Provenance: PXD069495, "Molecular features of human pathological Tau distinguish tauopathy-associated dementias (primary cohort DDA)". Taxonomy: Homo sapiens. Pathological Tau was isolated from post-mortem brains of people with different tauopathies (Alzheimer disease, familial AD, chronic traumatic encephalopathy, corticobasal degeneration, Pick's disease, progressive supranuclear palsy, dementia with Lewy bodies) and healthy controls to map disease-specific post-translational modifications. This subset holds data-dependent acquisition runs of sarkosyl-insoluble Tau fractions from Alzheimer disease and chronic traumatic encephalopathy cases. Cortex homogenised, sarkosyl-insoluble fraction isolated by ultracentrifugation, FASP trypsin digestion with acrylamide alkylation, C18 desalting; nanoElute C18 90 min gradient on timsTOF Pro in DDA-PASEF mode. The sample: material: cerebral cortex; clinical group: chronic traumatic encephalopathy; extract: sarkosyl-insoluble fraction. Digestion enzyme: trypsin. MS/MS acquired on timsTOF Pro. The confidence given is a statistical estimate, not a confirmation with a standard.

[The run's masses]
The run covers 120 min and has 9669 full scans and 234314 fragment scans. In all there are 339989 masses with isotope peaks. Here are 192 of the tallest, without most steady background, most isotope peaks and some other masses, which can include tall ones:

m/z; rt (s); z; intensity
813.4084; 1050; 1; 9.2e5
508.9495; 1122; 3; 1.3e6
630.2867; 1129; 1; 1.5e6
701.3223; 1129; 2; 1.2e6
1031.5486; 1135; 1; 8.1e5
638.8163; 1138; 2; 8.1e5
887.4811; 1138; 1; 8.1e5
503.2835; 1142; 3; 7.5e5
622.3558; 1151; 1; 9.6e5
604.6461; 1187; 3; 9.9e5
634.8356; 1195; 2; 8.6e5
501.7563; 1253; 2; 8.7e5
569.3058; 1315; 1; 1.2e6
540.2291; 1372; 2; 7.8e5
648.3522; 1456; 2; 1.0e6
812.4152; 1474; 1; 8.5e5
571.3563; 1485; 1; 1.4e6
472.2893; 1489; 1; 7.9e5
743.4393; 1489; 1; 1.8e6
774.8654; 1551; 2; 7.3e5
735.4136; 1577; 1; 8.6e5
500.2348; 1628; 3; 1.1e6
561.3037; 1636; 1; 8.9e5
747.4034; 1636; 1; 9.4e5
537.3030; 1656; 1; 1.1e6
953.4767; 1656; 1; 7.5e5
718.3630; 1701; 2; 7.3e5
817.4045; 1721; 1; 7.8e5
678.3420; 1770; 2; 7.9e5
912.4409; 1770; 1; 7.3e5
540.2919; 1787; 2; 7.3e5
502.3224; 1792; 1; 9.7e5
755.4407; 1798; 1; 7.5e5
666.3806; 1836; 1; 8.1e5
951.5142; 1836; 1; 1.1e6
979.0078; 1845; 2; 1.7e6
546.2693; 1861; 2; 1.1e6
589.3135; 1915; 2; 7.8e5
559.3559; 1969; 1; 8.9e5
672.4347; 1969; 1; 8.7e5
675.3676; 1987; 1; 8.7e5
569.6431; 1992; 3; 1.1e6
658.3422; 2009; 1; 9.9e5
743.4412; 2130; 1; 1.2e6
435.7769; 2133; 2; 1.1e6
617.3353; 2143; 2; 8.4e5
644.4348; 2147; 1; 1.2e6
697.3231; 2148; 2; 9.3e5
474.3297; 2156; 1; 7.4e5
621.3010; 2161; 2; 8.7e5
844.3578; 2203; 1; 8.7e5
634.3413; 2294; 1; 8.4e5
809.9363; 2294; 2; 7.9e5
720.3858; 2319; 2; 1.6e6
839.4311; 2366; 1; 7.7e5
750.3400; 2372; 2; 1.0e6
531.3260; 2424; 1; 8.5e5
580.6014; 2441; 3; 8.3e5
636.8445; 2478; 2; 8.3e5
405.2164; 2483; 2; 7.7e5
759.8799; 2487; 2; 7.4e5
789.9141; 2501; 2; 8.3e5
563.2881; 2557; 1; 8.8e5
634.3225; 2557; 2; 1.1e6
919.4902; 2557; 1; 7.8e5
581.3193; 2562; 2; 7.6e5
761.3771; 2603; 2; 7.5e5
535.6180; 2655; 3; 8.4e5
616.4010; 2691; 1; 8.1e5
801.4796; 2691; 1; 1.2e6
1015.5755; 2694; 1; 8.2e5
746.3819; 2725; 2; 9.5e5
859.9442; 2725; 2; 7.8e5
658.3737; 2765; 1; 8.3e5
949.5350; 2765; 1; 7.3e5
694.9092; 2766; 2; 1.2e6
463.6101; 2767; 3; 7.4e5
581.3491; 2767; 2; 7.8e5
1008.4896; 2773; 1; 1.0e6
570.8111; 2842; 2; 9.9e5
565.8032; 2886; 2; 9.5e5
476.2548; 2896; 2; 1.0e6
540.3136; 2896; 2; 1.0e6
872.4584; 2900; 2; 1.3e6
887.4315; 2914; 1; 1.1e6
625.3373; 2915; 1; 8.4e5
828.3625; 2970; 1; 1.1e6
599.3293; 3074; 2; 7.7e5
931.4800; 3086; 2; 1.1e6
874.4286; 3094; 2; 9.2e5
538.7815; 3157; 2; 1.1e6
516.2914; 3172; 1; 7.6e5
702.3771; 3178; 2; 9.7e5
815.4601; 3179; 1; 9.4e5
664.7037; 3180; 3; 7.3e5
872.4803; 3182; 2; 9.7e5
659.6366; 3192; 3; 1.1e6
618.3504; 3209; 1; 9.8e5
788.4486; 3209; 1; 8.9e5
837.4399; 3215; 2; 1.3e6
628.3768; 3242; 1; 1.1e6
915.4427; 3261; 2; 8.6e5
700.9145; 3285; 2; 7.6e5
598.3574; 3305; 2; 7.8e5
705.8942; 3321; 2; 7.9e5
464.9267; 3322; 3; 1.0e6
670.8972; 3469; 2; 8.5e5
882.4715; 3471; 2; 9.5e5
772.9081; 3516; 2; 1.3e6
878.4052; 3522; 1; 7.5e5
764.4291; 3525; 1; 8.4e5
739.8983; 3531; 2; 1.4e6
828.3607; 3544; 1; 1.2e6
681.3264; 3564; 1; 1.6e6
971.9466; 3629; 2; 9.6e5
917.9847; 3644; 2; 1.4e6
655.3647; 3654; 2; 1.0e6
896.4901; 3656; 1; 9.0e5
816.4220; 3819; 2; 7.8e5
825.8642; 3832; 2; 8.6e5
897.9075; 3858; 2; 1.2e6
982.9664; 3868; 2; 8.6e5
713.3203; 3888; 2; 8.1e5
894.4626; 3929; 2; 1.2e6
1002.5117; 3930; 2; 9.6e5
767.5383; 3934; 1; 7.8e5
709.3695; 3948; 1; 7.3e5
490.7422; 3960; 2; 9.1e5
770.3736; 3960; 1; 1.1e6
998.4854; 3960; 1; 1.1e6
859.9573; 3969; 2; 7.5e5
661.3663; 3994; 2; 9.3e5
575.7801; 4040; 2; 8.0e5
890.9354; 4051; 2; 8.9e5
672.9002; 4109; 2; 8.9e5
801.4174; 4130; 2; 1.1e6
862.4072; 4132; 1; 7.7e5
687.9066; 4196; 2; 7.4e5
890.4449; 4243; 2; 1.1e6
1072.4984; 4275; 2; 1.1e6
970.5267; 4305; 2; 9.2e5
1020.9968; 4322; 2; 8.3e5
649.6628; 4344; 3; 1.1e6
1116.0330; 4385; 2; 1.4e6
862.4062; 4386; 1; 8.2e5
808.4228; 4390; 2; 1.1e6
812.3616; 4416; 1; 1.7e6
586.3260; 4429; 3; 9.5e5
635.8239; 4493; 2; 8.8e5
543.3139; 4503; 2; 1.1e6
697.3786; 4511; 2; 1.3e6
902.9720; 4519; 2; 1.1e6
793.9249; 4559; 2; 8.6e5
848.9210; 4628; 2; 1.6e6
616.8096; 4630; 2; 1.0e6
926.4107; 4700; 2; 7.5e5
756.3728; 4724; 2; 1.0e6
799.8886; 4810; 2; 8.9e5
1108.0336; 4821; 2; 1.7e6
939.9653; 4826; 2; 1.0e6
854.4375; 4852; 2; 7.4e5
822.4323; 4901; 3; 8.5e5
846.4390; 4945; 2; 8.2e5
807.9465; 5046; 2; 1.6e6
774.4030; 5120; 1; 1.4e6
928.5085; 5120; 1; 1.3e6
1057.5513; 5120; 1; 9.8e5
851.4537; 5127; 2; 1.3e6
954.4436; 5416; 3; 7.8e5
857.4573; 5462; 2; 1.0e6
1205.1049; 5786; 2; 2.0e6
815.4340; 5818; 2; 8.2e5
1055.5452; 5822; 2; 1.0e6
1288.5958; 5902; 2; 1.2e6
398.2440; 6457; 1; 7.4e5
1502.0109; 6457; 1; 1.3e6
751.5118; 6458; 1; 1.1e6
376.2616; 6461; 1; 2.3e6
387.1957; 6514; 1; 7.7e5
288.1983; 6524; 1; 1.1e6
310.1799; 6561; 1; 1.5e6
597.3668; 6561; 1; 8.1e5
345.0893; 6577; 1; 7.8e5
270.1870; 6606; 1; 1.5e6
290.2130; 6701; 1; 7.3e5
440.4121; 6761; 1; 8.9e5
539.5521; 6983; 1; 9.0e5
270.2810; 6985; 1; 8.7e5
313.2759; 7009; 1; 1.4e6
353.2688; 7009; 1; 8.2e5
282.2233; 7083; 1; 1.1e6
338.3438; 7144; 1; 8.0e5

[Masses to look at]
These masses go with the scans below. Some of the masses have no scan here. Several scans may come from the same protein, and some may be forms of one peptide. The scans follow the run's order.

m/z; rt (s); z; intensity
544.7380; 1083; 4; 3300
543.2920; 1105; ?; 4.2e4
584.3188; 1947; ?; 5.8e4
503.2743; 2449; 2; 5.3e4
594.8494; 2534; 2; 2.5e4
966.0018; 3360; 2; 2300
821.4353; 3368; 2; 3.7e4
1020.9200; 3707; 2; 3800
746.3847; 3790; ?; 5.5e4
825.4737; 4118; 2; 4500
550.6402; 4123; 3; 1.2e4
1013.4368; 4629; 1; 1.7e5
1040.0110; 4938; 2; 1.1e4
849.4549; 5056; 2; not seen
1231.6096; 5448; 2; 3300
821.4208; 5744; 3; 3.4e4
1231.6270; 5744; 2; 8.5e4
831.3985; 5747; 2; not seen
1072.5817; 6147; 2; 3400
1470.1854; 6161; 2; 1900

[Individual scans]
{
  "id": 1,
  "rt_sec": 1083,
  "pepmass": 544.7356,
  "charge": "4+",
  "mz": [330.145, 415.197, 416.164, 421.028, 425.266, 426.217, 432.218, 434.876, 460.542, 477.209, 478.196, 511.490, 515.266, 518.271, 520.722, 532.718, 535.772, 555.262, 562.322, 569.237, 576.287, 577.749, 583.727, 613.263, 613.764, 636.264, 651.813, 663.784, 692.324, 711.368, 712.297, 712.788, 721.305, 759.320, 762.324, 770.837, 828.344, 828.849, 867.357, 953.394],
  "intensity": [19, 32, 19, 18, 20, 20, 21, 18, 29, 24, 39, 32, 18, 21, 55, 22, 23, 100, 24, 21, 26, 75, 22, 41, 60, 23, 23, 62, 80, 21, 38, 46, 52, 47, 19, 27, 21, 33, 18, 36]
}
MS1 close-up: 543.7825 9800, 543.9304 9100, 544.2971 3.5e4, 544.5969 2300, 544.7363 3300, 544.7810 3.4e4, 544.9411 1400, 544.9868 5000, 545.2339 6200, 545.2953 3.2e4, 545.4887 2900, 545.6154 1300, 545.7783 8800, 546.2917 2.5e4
Assignments: 555.262: y4; 692.324: y5 +H; 953.394: y7 +SC(+71.04); 477.209: y7^2; 520.722: y8^2 +S; 577.749: y9^2 +N; 613.263: y10^2 +A; 663.784: y11^2 +T; 721.305: y12^2 +D; 770.837: y13^2 +V; 828.344: y14^2 +D; 636.264: b6; 569.237: y9-NH3^2; 712.297: y12-H2O^2; 712.788: y12-NH3^2; 762.324: y13-NH3^2; 478.196: int SFQD; 613.764: y10^2+i; 828.849: y14^2+i
Peptide: SASFQDVDTANSSC(+71.04)HHQDR - 99%

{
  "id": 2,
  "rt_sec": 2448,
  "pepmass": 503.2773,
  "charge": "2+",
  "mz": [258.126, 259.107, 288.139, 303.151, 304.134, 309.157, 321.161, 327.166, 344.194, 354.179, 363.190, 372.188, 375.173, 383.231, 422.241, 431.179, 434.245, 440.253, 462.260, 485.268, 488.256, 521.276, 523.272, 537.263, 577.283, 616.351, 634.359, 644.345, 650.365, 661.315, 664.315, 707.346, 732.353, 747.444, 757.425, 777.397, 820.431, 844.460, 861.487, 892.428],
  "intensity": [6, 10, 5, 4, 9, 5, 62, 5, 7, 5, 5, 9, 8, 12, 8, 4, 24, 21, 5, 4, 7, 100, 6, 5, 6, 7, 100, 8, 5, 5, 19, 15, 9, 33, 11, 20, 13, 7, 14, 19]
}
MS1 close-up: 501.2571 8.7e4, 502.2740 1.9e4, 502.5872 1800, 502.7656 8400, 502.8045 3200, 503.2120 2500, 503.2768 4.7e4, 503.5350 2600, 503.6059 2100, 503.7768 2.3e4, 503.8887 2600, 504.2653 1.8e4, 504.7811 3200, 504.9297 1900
Assignments: 321.161: y2 +C(+71.04)K; 434.245: y3 +I; 521.276: y4 +S; 634.359: y5 +L; 747.444: y6 +L; 861.487: y7 +N; 259.107: b3 +GSN; 372.188: b4 +L; 485.268: b5 +L; 303.151: y2-H2O; 304.134: y2-NH3; 616.351: y5-H2O; 844.460: y7-NH3; 422.241: y7-H2O^2; 354.179: b4-H2O; 344.194: a4; 288.139: int IC(+71.04); 488.256: int LSIC(+71.04)
Peptide: GSNLLSIC(+71.04)K - 99%

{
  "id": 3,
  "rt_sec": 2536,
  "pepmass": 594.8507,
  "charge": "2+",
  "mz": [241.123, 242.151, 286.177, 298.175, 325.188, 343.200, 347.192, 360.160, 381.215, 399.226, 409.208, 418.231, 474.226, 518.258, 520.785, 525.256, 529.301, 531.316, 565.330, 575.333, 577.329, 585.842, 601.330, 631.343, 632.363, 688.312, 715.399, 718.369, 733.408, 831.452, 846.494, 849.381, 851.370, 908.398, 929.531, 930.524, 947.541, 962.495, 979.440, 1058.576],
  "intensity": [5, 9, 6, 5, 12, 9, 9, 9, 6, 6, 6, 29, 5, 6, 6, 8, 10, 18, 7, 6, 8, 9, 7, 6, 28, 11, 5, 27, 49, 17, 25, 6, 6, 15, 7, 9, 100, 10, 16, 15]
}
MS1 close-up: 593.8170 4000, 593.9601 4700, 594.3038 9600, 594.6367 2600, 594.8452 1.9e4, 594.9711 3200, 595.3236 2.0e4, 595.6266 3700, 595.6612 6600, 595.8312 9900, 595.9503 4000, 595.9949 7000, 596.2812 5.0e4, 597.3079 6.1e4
Assignments: 347.192: y3 +AEK; 418.231: y4 +A; 531.316: y5 +I; 632.363: y6 +T; 733.408: y7 +T; 846.494: y8 +L; 947.541: y9 +T; 242.151: b2 +LQ; 343.200: b3 +T; 715.399: y7-H2O; 929.531: y9-H2O; 930.524: y9-NH3; 1058.576: y10-NH3; 529.301: y10-H2O^2; 325.188: b3-H2O; 585.842: precursor-H2O^2; 286.177: int TIA
Peptide: LQTLTTIAAEK - 99%

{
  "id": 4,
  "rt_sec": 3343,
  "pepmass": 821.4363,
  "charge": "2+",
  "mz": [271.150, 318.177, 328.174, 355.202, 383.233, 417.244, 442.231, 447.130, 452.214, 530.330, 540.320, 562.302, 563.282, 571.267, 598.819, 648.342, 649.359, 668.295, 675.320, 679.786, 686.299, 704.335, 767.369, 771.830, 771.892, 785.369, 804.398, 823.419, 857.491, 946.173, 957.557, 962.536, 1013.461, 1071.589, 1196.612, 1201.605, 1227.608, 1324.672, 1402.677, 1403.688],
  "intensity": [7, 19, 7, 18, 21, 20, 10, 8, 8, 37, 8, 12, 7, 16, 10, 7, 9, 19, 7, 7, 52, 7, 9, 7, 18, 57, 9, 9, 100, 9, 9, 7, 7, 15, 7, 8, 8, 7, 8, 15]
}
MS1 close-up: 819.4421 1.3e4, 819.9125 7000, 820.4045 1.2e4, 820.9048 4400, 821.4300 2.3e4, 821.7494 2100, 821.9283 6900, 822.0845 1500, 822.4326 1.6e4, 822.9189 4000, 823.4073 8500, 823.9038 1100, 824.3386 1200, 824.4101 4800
Assignments: 318.177: y3 +GNK; 417.244: y4 +V; 530.330: y5 +L; 857.491: y8 +PMV; 1071.589: y10 +DV; 571.267: b5; 686.299: b6 +D; 785.369: b7 +V; 1013.461: b9 +PM; 1324.672: b12 +VLV; 668.295: b6-H2O; 540.320: int PMVLV
Peptide: (+26.02)-VKDSDDVPMVLVGNK - 30%

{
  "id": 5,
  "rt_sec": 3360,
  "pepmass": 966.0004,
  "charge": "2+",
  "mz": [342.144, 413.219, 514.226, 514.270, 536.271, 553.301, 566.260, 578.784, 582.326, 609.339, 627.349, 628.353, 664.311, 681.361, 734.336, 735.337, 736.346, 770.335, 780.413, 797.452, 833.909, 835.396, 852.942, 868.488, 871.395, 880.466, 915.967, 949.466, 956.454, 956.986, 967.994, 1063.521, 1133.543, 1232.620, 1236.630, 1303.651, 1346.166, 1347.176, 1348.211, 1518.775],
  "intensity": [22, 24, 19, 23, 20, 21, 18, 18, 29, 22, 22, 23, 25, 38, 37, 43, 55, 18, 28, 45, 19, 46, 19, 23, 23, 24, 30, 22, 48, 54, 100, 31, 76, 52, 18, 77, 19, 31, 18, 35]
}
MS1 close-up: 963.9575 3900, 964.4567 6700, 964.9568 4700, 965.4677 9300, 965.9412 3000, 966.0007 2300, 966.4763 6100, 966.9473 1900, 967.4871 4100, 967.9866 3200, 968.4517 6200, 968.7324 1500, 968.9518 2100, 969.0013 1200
Assignments: 734.336: y7; 835.396: y8 +T; 1133.543: y11 +ANI; 1232.620: y12 +V; 1303.651: y13 +A; 915.967: y18^2; 413.219: b4; 514.270: b5 +T; 627.349: b6 +L; 797.452: b8 +AV; 868.488: b9 +A; 609.339: b6-H2O; 681.361: b7-NH3; 780.413: b8-NH3; 956.986: precursor-NH3^2; 628.353: b6+i; 735.337: y7+i
Peptide: VQNATLAVANITNADSATR picked at isotope +1 - 85%

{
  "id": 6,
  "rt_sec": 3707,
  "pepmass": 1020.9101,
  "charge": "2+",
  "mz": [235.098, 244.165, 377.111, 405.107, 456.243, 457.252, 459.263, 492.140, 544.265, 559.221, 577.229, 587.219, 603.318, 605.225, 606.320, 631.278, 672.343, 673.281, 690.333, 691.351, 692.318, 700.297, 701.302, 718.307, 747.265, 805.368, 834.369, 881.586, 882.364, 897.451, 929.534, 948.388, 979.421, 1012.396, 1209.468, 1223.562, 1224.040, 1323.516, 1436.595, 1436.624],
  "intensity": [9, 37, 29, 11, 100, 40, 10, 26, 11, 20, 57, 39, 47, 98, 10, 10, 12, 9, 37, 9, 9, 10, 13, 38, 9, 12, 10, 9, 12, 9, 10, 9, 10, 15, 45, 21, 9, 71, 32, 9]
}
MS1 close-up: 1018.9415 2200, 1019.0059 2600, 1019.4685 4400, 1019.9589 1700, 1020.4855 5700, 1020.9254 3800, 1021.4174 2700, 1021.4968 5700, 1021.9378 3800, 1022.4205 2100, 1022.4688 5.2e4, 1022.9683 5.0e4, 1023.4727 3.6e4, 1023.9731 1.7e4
Assignments: 244.165: y2 +PK; 456.243: y4 +PD; 603.318: y5 +F; 690.333: y6 +S; 805.368: y7 +D; 979.421: y8 +C(+71.04); 1209.468: y10 +DD; 1323.516: y11 +N; 1436.595: y12 +L; 377.111: b3 +SC(+71.04)D; 492.140: b4 +D; 605.225: b5 +L; 718.307: b6 +L; 672.343: y6-H2O; 587.219: b5-H2O; 700.297: b6-H2O; 577.229: a5; 1012.396: precursor-NH3^2; 405.107: int C(+71.04)DD
Peptide: SC(+71.04)DDLLNDDC(+71.04)DSFPDPK - 99%

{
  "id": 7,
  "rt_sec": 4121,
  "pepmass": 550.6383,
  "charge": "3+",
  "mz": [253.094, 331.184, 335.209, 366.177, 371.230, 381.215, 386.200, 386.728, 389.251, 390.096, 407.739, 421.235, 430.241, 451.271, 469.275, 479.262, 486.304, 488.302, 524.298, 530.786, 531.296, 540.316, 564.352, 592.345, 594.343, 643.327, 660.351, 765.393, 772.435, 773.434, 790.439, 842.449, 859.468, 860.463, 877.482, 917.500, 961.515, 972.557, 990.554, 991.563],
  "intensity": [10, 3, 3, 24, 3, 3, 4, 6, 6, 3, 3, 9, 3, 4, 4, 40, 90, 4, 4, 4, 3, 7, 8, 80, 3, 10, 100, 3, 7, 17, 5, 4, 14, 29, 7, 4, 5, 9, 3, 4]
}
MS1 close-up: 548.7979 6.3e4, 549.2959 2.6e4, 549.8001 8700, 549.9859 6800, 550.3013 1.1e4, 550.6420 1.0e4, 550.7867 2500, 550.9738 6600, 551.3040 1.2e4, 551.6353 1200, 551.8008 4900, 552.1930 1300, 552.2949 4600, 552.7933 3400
Assignments: 389.251: y3 +ITR; 486.304: y4 +P; 660.351: y5 +C(+71.04); 773.434: y6 +I; 860.463: y7 +S; 961.515: y8 +T; 253.094: b2 +DH; 366.177: b3 +I; 479.262: b4 +L; 592.345: b5 +L; 790.439: b7 +PT; 877.482: b8 +S; 990.554: b9 +I; 469.275: y4-NH3; 643.327: y5-NH3; 842.449: y7-H2O; 772.435: b7-H2O; 859.468: b8-H2O; 430.241: b8-H2O^2; 972.557: b9-H2O; 564.352: a5; 991.563: b9+i
Peptide: DHILLPTSIC(+71.04)PITR - 99%

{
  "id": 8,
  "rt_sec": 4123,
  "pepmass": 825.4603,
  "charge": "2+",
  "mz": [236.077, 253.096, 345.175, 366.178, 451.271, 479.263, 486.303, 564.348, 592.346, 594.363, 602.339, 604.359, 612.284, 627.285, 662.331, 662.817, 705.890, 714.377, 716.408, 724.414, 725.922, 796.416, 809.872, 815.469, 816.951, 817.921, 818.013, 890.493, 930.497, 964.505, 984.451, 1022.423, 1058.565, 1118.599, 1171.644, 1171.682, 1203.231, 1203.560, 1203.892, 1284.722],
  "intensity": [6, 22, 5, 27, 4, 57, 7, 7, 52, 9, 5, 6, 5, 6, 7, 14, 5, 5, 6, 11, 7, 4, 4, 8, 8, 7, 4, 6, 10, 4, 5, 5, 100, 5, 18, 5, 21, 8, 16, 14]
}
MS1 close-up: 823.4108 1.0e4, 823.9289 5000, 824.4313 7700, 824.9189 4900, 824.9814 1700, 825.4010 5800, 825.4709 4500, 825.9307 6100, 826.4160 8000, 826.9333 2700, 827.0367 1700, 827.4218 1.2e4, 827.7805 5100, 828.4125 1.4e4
The same neutral mass as scan 7, in a different charge state and at about the same time. The peaks in common include that scan's b2, b3, b4, b5 and y4.
Assignments: 486.303: y4; 1058.565: y9; 1171.644: y10 +L; 1284.722: y11 +L; 253.096: b2 +DH; 366.178: b3 +I; 479.263: b4 +L; 592.346: b5 +L; 564.348: a5; 816.951: precursor-NH3^2
Peptide: DHILLPTSIC(+71.04)PITR - 90%

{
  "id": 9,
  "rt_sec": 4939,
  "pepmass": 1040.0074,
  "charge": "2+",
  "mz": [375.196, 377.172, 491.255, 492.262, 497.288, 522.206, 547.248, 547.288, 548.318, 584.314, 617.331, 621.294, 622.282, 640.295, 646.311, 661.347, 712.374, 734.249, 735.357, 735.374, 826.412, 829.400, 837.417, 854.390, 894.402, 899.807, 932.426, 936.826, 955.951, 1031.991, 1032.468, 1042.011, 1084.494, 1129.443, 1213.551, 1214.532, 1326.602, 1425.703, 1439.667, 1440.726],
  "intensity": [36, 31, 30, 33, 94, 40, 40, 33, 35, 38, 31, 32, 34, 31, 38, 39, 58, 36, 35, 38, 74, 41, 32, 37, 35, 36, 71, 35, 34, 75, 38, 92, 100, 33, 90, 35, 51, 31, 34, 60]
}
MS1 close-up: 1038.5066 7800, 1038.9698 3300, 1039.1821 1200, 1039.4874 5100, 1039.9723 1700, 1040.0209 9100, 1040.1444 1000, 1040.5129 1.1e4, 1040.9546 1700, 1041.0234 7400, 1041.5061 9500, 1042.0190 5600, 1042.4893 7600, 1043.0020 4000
Assignments: 497.288: y5; 584.314: y6 +S; 712.374: y7 +Q; 826.412: y8 +N; 1084.494: y10 +EE; 1213.551: y11 +E; 1326.602: y12 +L; 640.295: b5; 622.282: b5-H2O; 735.374: b6-H2O
Peptide: FSIEYLLEEENQSGPPAR - 90%

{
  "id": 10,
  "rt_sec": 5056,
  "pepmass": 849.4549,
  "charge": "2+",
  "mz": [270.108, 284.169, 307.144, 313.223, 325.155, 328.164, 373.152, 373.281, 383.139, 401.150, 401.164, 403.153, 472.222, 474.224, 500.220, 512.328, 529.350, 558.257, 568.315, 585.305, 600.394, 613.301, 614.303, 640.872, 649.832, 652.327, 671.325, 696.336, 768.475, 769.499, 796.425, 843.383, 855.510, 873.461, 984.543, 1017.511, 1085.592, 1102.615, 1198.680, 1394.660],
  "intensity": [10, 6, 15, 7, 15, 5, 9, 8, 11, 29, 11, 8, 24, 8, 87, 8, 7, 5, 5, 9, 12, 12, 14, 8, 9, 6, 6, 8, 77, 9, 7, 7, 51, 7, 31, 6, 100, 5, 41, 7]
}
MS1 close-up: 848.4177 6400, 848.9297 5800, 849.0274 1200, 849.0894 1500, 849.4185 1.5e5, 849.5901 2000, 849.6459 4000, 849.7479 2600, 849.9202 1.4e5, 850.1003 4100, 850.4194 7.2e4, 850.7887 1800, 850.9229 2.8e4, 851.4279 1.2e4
Assignments: 529.350: y4; 600.394: y5 +A; 768.475: y7 +PA; 855.510: y8 +S; 984.543: y9 +E; 1085.592: y10 +T; 1198.680: y11 +I; 270.108: b3 +(-18.01)-EAS; 401.150: b4 +M; 500.220: b5 +V; 613.301: b6 +I; 843.383: b8 +TE; 512.328: y4-NH3; 640.872: y12-NH3^2; 383.139: b4-H2O; 696.336: b7-H2O; 373.152: a4; 472.222: a5; 585.305: a6
Peptide: (-18.01)-EASMVITESPAALQLR - 75%

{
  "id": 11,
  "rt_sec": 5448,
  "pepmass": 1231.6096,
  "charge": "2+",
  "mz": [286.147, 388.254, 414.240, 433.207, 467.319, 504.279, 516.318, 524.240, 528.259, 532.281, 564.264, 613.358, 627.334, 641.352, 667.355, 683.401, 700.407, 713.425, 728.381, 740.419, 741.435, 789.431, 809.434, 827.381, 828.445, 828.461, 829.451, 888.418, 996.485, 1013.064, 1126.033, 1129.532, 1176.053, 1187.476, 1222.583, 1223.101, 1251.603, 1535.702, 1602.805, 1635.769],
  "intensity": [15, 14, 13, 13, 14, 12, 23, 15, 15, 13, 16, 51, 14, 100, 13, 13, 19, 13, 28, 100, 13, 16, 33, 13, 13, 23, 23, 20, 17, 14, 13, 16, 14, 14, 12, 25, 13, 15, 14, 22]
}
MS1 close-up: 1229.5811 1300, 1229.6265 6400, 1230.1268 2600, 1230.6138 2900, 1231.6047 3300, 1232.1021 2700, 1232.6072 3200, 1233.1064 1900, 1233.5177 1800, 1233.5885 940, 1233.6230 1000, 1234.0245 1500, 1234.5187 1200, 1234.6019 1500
Assignments: 1635.769: y15; 996.485: y19^2; 528.259: b5; 641.352: b6 +I; 740.419: b7 +V; 809.434: b8-H2O; 613.358: a6; 1222.583: precursor-H2O^2; 1223.101: precursor-NH3^2
Peptide: LVEEGIVSPSDLDLVM(+15.99)SEGLGMR - 40%; else LVEEGIVSPSDLDLVMSEGLGM(+15.99)R - 15%

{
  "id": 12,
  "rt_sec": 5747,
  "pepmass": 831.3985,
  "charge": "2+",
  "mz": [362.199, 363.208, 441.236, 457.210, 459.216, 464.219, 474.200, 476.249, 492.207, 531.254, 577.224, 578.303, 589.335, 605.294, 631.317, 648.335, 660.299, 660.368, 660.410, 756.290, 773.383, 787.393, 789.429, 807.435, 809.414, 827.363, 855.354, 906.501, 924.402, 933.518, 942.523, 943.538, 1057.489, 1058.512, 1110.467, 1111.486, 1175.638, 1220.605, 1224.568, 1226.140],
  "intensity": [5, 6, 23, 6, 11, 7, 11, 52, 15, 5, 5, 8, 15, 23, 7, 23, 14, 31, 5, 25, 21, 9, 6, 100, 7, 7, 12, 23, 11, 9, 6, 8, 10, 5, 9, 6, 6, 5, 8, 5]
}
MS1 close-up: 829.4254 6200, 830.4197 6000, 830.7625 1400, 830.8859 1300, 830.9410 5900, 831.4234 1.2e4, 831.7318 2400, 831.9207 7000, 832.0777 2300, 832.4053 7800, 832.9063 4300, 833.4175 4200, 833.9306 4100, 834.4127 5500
Assignments: 362.199: y3 +NTK; 476.249: y4 +N; 589.335: y5 +I; 660.368: y6 +A; 807.435: y7 +F; 906.501: y8 +V; 1057.489: y9 +C(+47.98); 492.207: b5; 605.294: b6 +L; 756.290: b7 +C(+47.98); 855.354: b8 +V; 459.216: y4-NH3; 789.429: y7-H2O; 474.200: b5-H2O; 827.363: a8
Peptide: TGEGFLC(+47.98)VFAINNTK - 90%

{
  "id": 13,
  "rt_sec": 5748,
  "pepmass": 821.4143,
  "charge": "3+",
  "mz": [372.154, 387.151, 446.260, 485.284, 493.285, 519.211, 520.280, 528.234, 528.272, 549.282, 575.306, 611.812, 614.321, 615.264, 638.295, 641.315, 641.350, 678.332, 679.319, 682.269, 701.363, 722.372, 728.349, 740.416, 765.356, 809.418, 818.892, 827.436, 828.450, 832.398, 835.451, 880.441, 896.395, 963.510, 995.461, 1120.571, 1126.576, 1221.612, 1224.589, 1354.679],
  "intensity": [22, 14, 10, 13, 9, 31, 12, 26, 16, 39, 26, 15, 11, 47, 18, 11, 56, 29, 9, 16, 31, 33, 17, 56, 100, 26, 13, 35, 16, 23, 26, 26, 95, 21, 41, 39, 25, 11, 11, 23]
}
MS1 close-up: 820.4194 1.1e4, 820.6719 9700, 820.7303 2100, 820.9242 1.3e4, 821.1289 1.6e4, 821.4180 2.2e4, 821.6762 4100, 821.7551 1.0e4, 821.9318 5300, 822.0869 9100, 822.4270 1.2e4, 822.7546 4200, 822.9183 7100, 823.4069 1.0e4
Assignments: 549.282: y5; 678.332: y6 +E; 765.356: y7 +S; 896.395: y8 +M; 995.461: y9 +V; 528.272: b5; 641.350: b6 +I; 740.416: b7 +V; 827.436: b8 +S; 1126.576: b11 +PSD; 1354.679: b13 +LD; 485.284: y5-CH4SO; 614.321: y6-CH4SO; 832.398: y8-CH4SO; 387.151: int SPSD; 528.234: int PSDLD; 641.315: int PSDLDL
Peptide: LVEEGIVSPSDLDLVMSEGLGM(+15.99)R - 99%

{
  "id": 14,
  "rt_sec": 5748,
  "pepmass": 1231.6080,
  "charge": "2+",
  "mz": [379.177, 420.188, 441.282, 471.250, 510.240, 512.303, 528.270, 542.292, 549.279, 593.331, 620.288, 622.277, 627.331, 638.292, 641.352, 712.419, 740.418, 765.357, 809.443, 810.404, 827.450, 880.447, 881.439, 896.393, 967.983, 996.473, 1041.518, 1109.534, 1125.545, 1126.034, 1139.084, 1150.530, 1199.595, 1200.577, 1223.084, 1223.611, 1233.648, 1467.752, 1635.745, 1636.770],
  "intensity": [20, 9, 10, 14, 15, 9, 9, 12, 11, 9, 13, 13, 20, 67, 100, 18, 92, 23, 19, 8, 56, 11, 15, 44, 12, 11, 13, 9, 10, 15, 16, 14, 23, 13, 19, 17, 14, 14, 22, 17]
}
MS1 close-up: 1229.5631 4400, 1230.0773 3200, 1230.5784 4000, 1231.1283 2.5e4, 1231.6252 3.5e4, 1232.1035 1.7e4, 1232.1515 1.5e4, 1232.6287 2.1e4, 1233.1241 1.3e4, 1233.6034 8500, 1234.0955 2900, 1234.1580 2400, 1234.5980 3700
Same neutral mass as scan 13, at another charge and at about the same time. Shared peaks include that scan's b5, b6, b7, b8, y5, y7 and y8.
Assignments: 379.177: y3 +GM(+15.99)R; 549.279: y5 +GL; 765.357: y7 +SE; 896.393: y8 +M; 1635.745: y15; 967.983: y18^2 +IVS; 996.473: y19^2 +G; 1125.545: y21^2 +EE; 471.250: b4; 528.270: b5 +G; 641.352: b6 +I; 740.418: b7 +V; 827.450: b8 +S; 1467.752: b14; 809.443: b8-H2O; 712.419: a7; 1223.084: precursor-NH3^2
Peptide: LVEEGIVSPSDLDLVMSEGLGM(+15.99)R - 99%
Further peaks fit a co-eluting peptide: AFYQQPDADIIGYVASEEAFVK (2+, m/z 1231.10): 593.331: y5; 638.292: b5; 880.447: y8; 1199.595: y11

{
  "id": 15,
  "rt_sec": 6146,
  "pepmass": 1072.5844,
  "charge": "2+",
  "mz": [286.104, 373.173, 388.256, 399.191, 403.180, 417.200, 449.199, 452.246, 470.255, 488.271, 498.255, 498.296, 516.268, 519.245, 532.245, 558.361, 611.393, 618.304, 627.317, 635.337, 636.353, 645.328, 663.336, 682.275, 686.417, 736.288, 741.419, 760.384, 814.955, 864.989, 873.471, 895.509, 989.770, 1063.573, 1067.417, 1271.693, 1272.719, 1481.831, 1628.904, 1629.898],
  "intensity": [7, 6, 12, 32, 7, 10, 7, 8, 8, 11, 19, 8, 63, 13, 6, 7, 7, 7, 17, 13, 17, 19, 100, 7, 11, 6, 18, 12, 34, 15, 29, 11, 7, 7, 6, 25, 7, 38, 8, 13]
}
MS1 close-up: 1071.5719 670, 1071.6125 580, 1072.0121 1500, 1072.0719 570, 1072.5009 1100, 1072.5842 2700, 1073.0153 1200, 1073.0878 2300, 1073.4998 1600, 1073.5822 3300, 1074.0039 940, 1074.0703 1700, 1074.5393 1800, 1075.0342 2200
Assignments: 388.256: y4; 558.361: y6 +GI; 686.417: y7 +Q; 1271.693: y12; 636.353: y12^2; 1481.831: y14 +PL; 741.419: y14^2; 1628.904: y15 +F; 814.955: y15^2; 417.200: b4; 516.268: b5 +V; 663.336: b6 +F; 760.384: b7 +P; 873.471: b8 +L; 286.104: b3-H2O; 399.191: b4-H2O; 498.255: b5-H2O; 645.328: b6-H2O; 488.271: a5; 635.337: a6; 1063.573: precursor-H2O^2; 1629.898: y15+i
Peptide: N(+0.98)STIVFPLPIDM(+15.99)LQGIIGAK - 85%

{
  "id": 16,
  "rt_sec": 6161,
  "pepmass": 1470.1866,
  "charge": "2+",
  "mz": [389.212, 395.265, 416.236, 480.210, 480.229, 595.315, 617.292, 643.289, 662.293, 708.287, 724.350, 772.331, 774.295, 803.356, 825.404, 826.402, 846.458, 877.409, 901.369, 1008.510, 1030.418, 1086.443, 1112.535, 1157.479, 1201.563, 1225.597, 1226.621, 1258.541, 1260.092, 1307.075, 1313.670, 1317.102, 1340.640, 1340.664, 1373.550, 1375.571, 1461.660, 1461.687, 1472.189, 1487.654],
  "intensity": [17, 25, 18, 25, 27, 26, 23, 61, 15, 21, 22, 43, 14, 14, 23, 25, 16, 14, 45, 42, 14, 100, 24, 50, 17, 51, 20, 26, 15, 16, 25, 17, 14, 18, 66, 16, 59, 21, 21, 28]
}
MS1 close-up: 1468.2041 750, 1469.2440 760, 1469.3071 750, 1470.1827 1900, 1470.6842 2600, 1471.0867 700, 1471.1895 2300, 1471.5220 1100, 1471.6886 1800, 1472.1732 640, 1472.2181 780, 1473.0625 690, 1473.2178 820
Assignments: 480.229: y4; 643.289: y5 +Y; 772.331: y6 +E; 901.369: y7 +E; 1086.443: y9 +GQ; 1157.479: y10 +A; 1258.541: y11 +T; 1373.550: y12 +D; 1201.563: y21^2; 595.315: b6; 724.350: b7 +E; 825.404: b8 +T; 1112.535: b10 +C(+71.04)L; 1225.597: b11 +L; 1340.640: b12 +D; 1307.075: y23-NH3^2; 1461.660: precursor-NH3^2
Peptide: (-17.03)-QVVIDGETC(+71.04)LLDILDTAGQEEYSAM(+15.99)R - 99%

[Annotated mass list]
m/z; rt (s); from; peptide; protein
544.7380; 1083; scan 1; SASFQDVDTANSSC(+71.04)HHQDR; SORBS2
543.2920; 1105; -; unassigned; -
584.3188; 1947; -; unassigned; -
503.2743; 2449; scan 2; GSNLLSIC(+71.04)K; PLP1
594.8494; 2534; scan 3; LQTLTTIAAEK; STOM
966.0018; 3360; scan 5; VQNATLAVANITNADSATR picked at isotope +1; STOM
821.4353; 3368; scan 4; (+26.02)-VKDSDDVPMVLVGNK (only a guess); HRAS (or a close relative), if the peptide is right
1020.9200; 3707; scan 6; SC(+71.04)DDLLNDDC(+71.04)DSFPDPK; SORBS2
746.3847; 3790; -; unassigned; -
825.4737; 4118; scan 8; DHILLPTSIC(+71.04)PITR; DGKG
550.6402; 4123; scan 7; DHILLPTSIC(+71.04)PITR; DGKG
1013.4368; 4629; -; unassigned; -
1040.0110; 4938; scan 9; FSIEYLLEEENQSGPPAR; SORBS2
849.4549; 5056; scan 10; (-18.01)-EASMVITESPAALQLR (uncertain); STOM, if the peptide is right
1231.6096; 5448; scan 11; LVEEGIVSPSDLDLVM(+15.99)SEGLGMR (only a guess); CRYL1, if the peptide is right
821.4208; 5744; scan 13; LVEEGIVSPSDLDLVMSEGLGM(+15.99)R; CRYL1
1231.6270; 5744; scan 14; LVEEGIVSPSDLDLVMSEGLGM(+15.99)R; CRYL1
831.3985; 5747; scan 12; TGEGFLC(+47.98)VFAINNTK; HRAS (or a close relative)
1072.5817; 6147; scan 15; N(+0.98)STIVFPLPIDM(+15.99)LQGIIGAK; STOM
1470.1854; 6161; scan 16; (-17.03)-QVVIDGETC(+71.04)LLDILDTAGQEEYSAM(+15.99)R; HRAS (or a close relative)

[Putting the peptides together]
- Scans 1, 6 and 9: 3 peptides of Sorbin and SH3 domain-containing protein 2 (SORBS2, O94875). These scans cover residues 383-399, 549-566 and 811-829 of its 1100 residues.
- Scans 3, 5 and 15: 3 peptides of Stomatin (STOM, P27105). These scans cover residues 126-144 and 253-283 of its 288 residues. Scan 10 may belong here too.
- Scans 12 and 16: 2 peptides of GTPase HRas (HRAS, P01112). These scans cover residues 43-68 and 74-88 of its 189 residues. Each could also come from a close relative. Scan 4 may belong here too.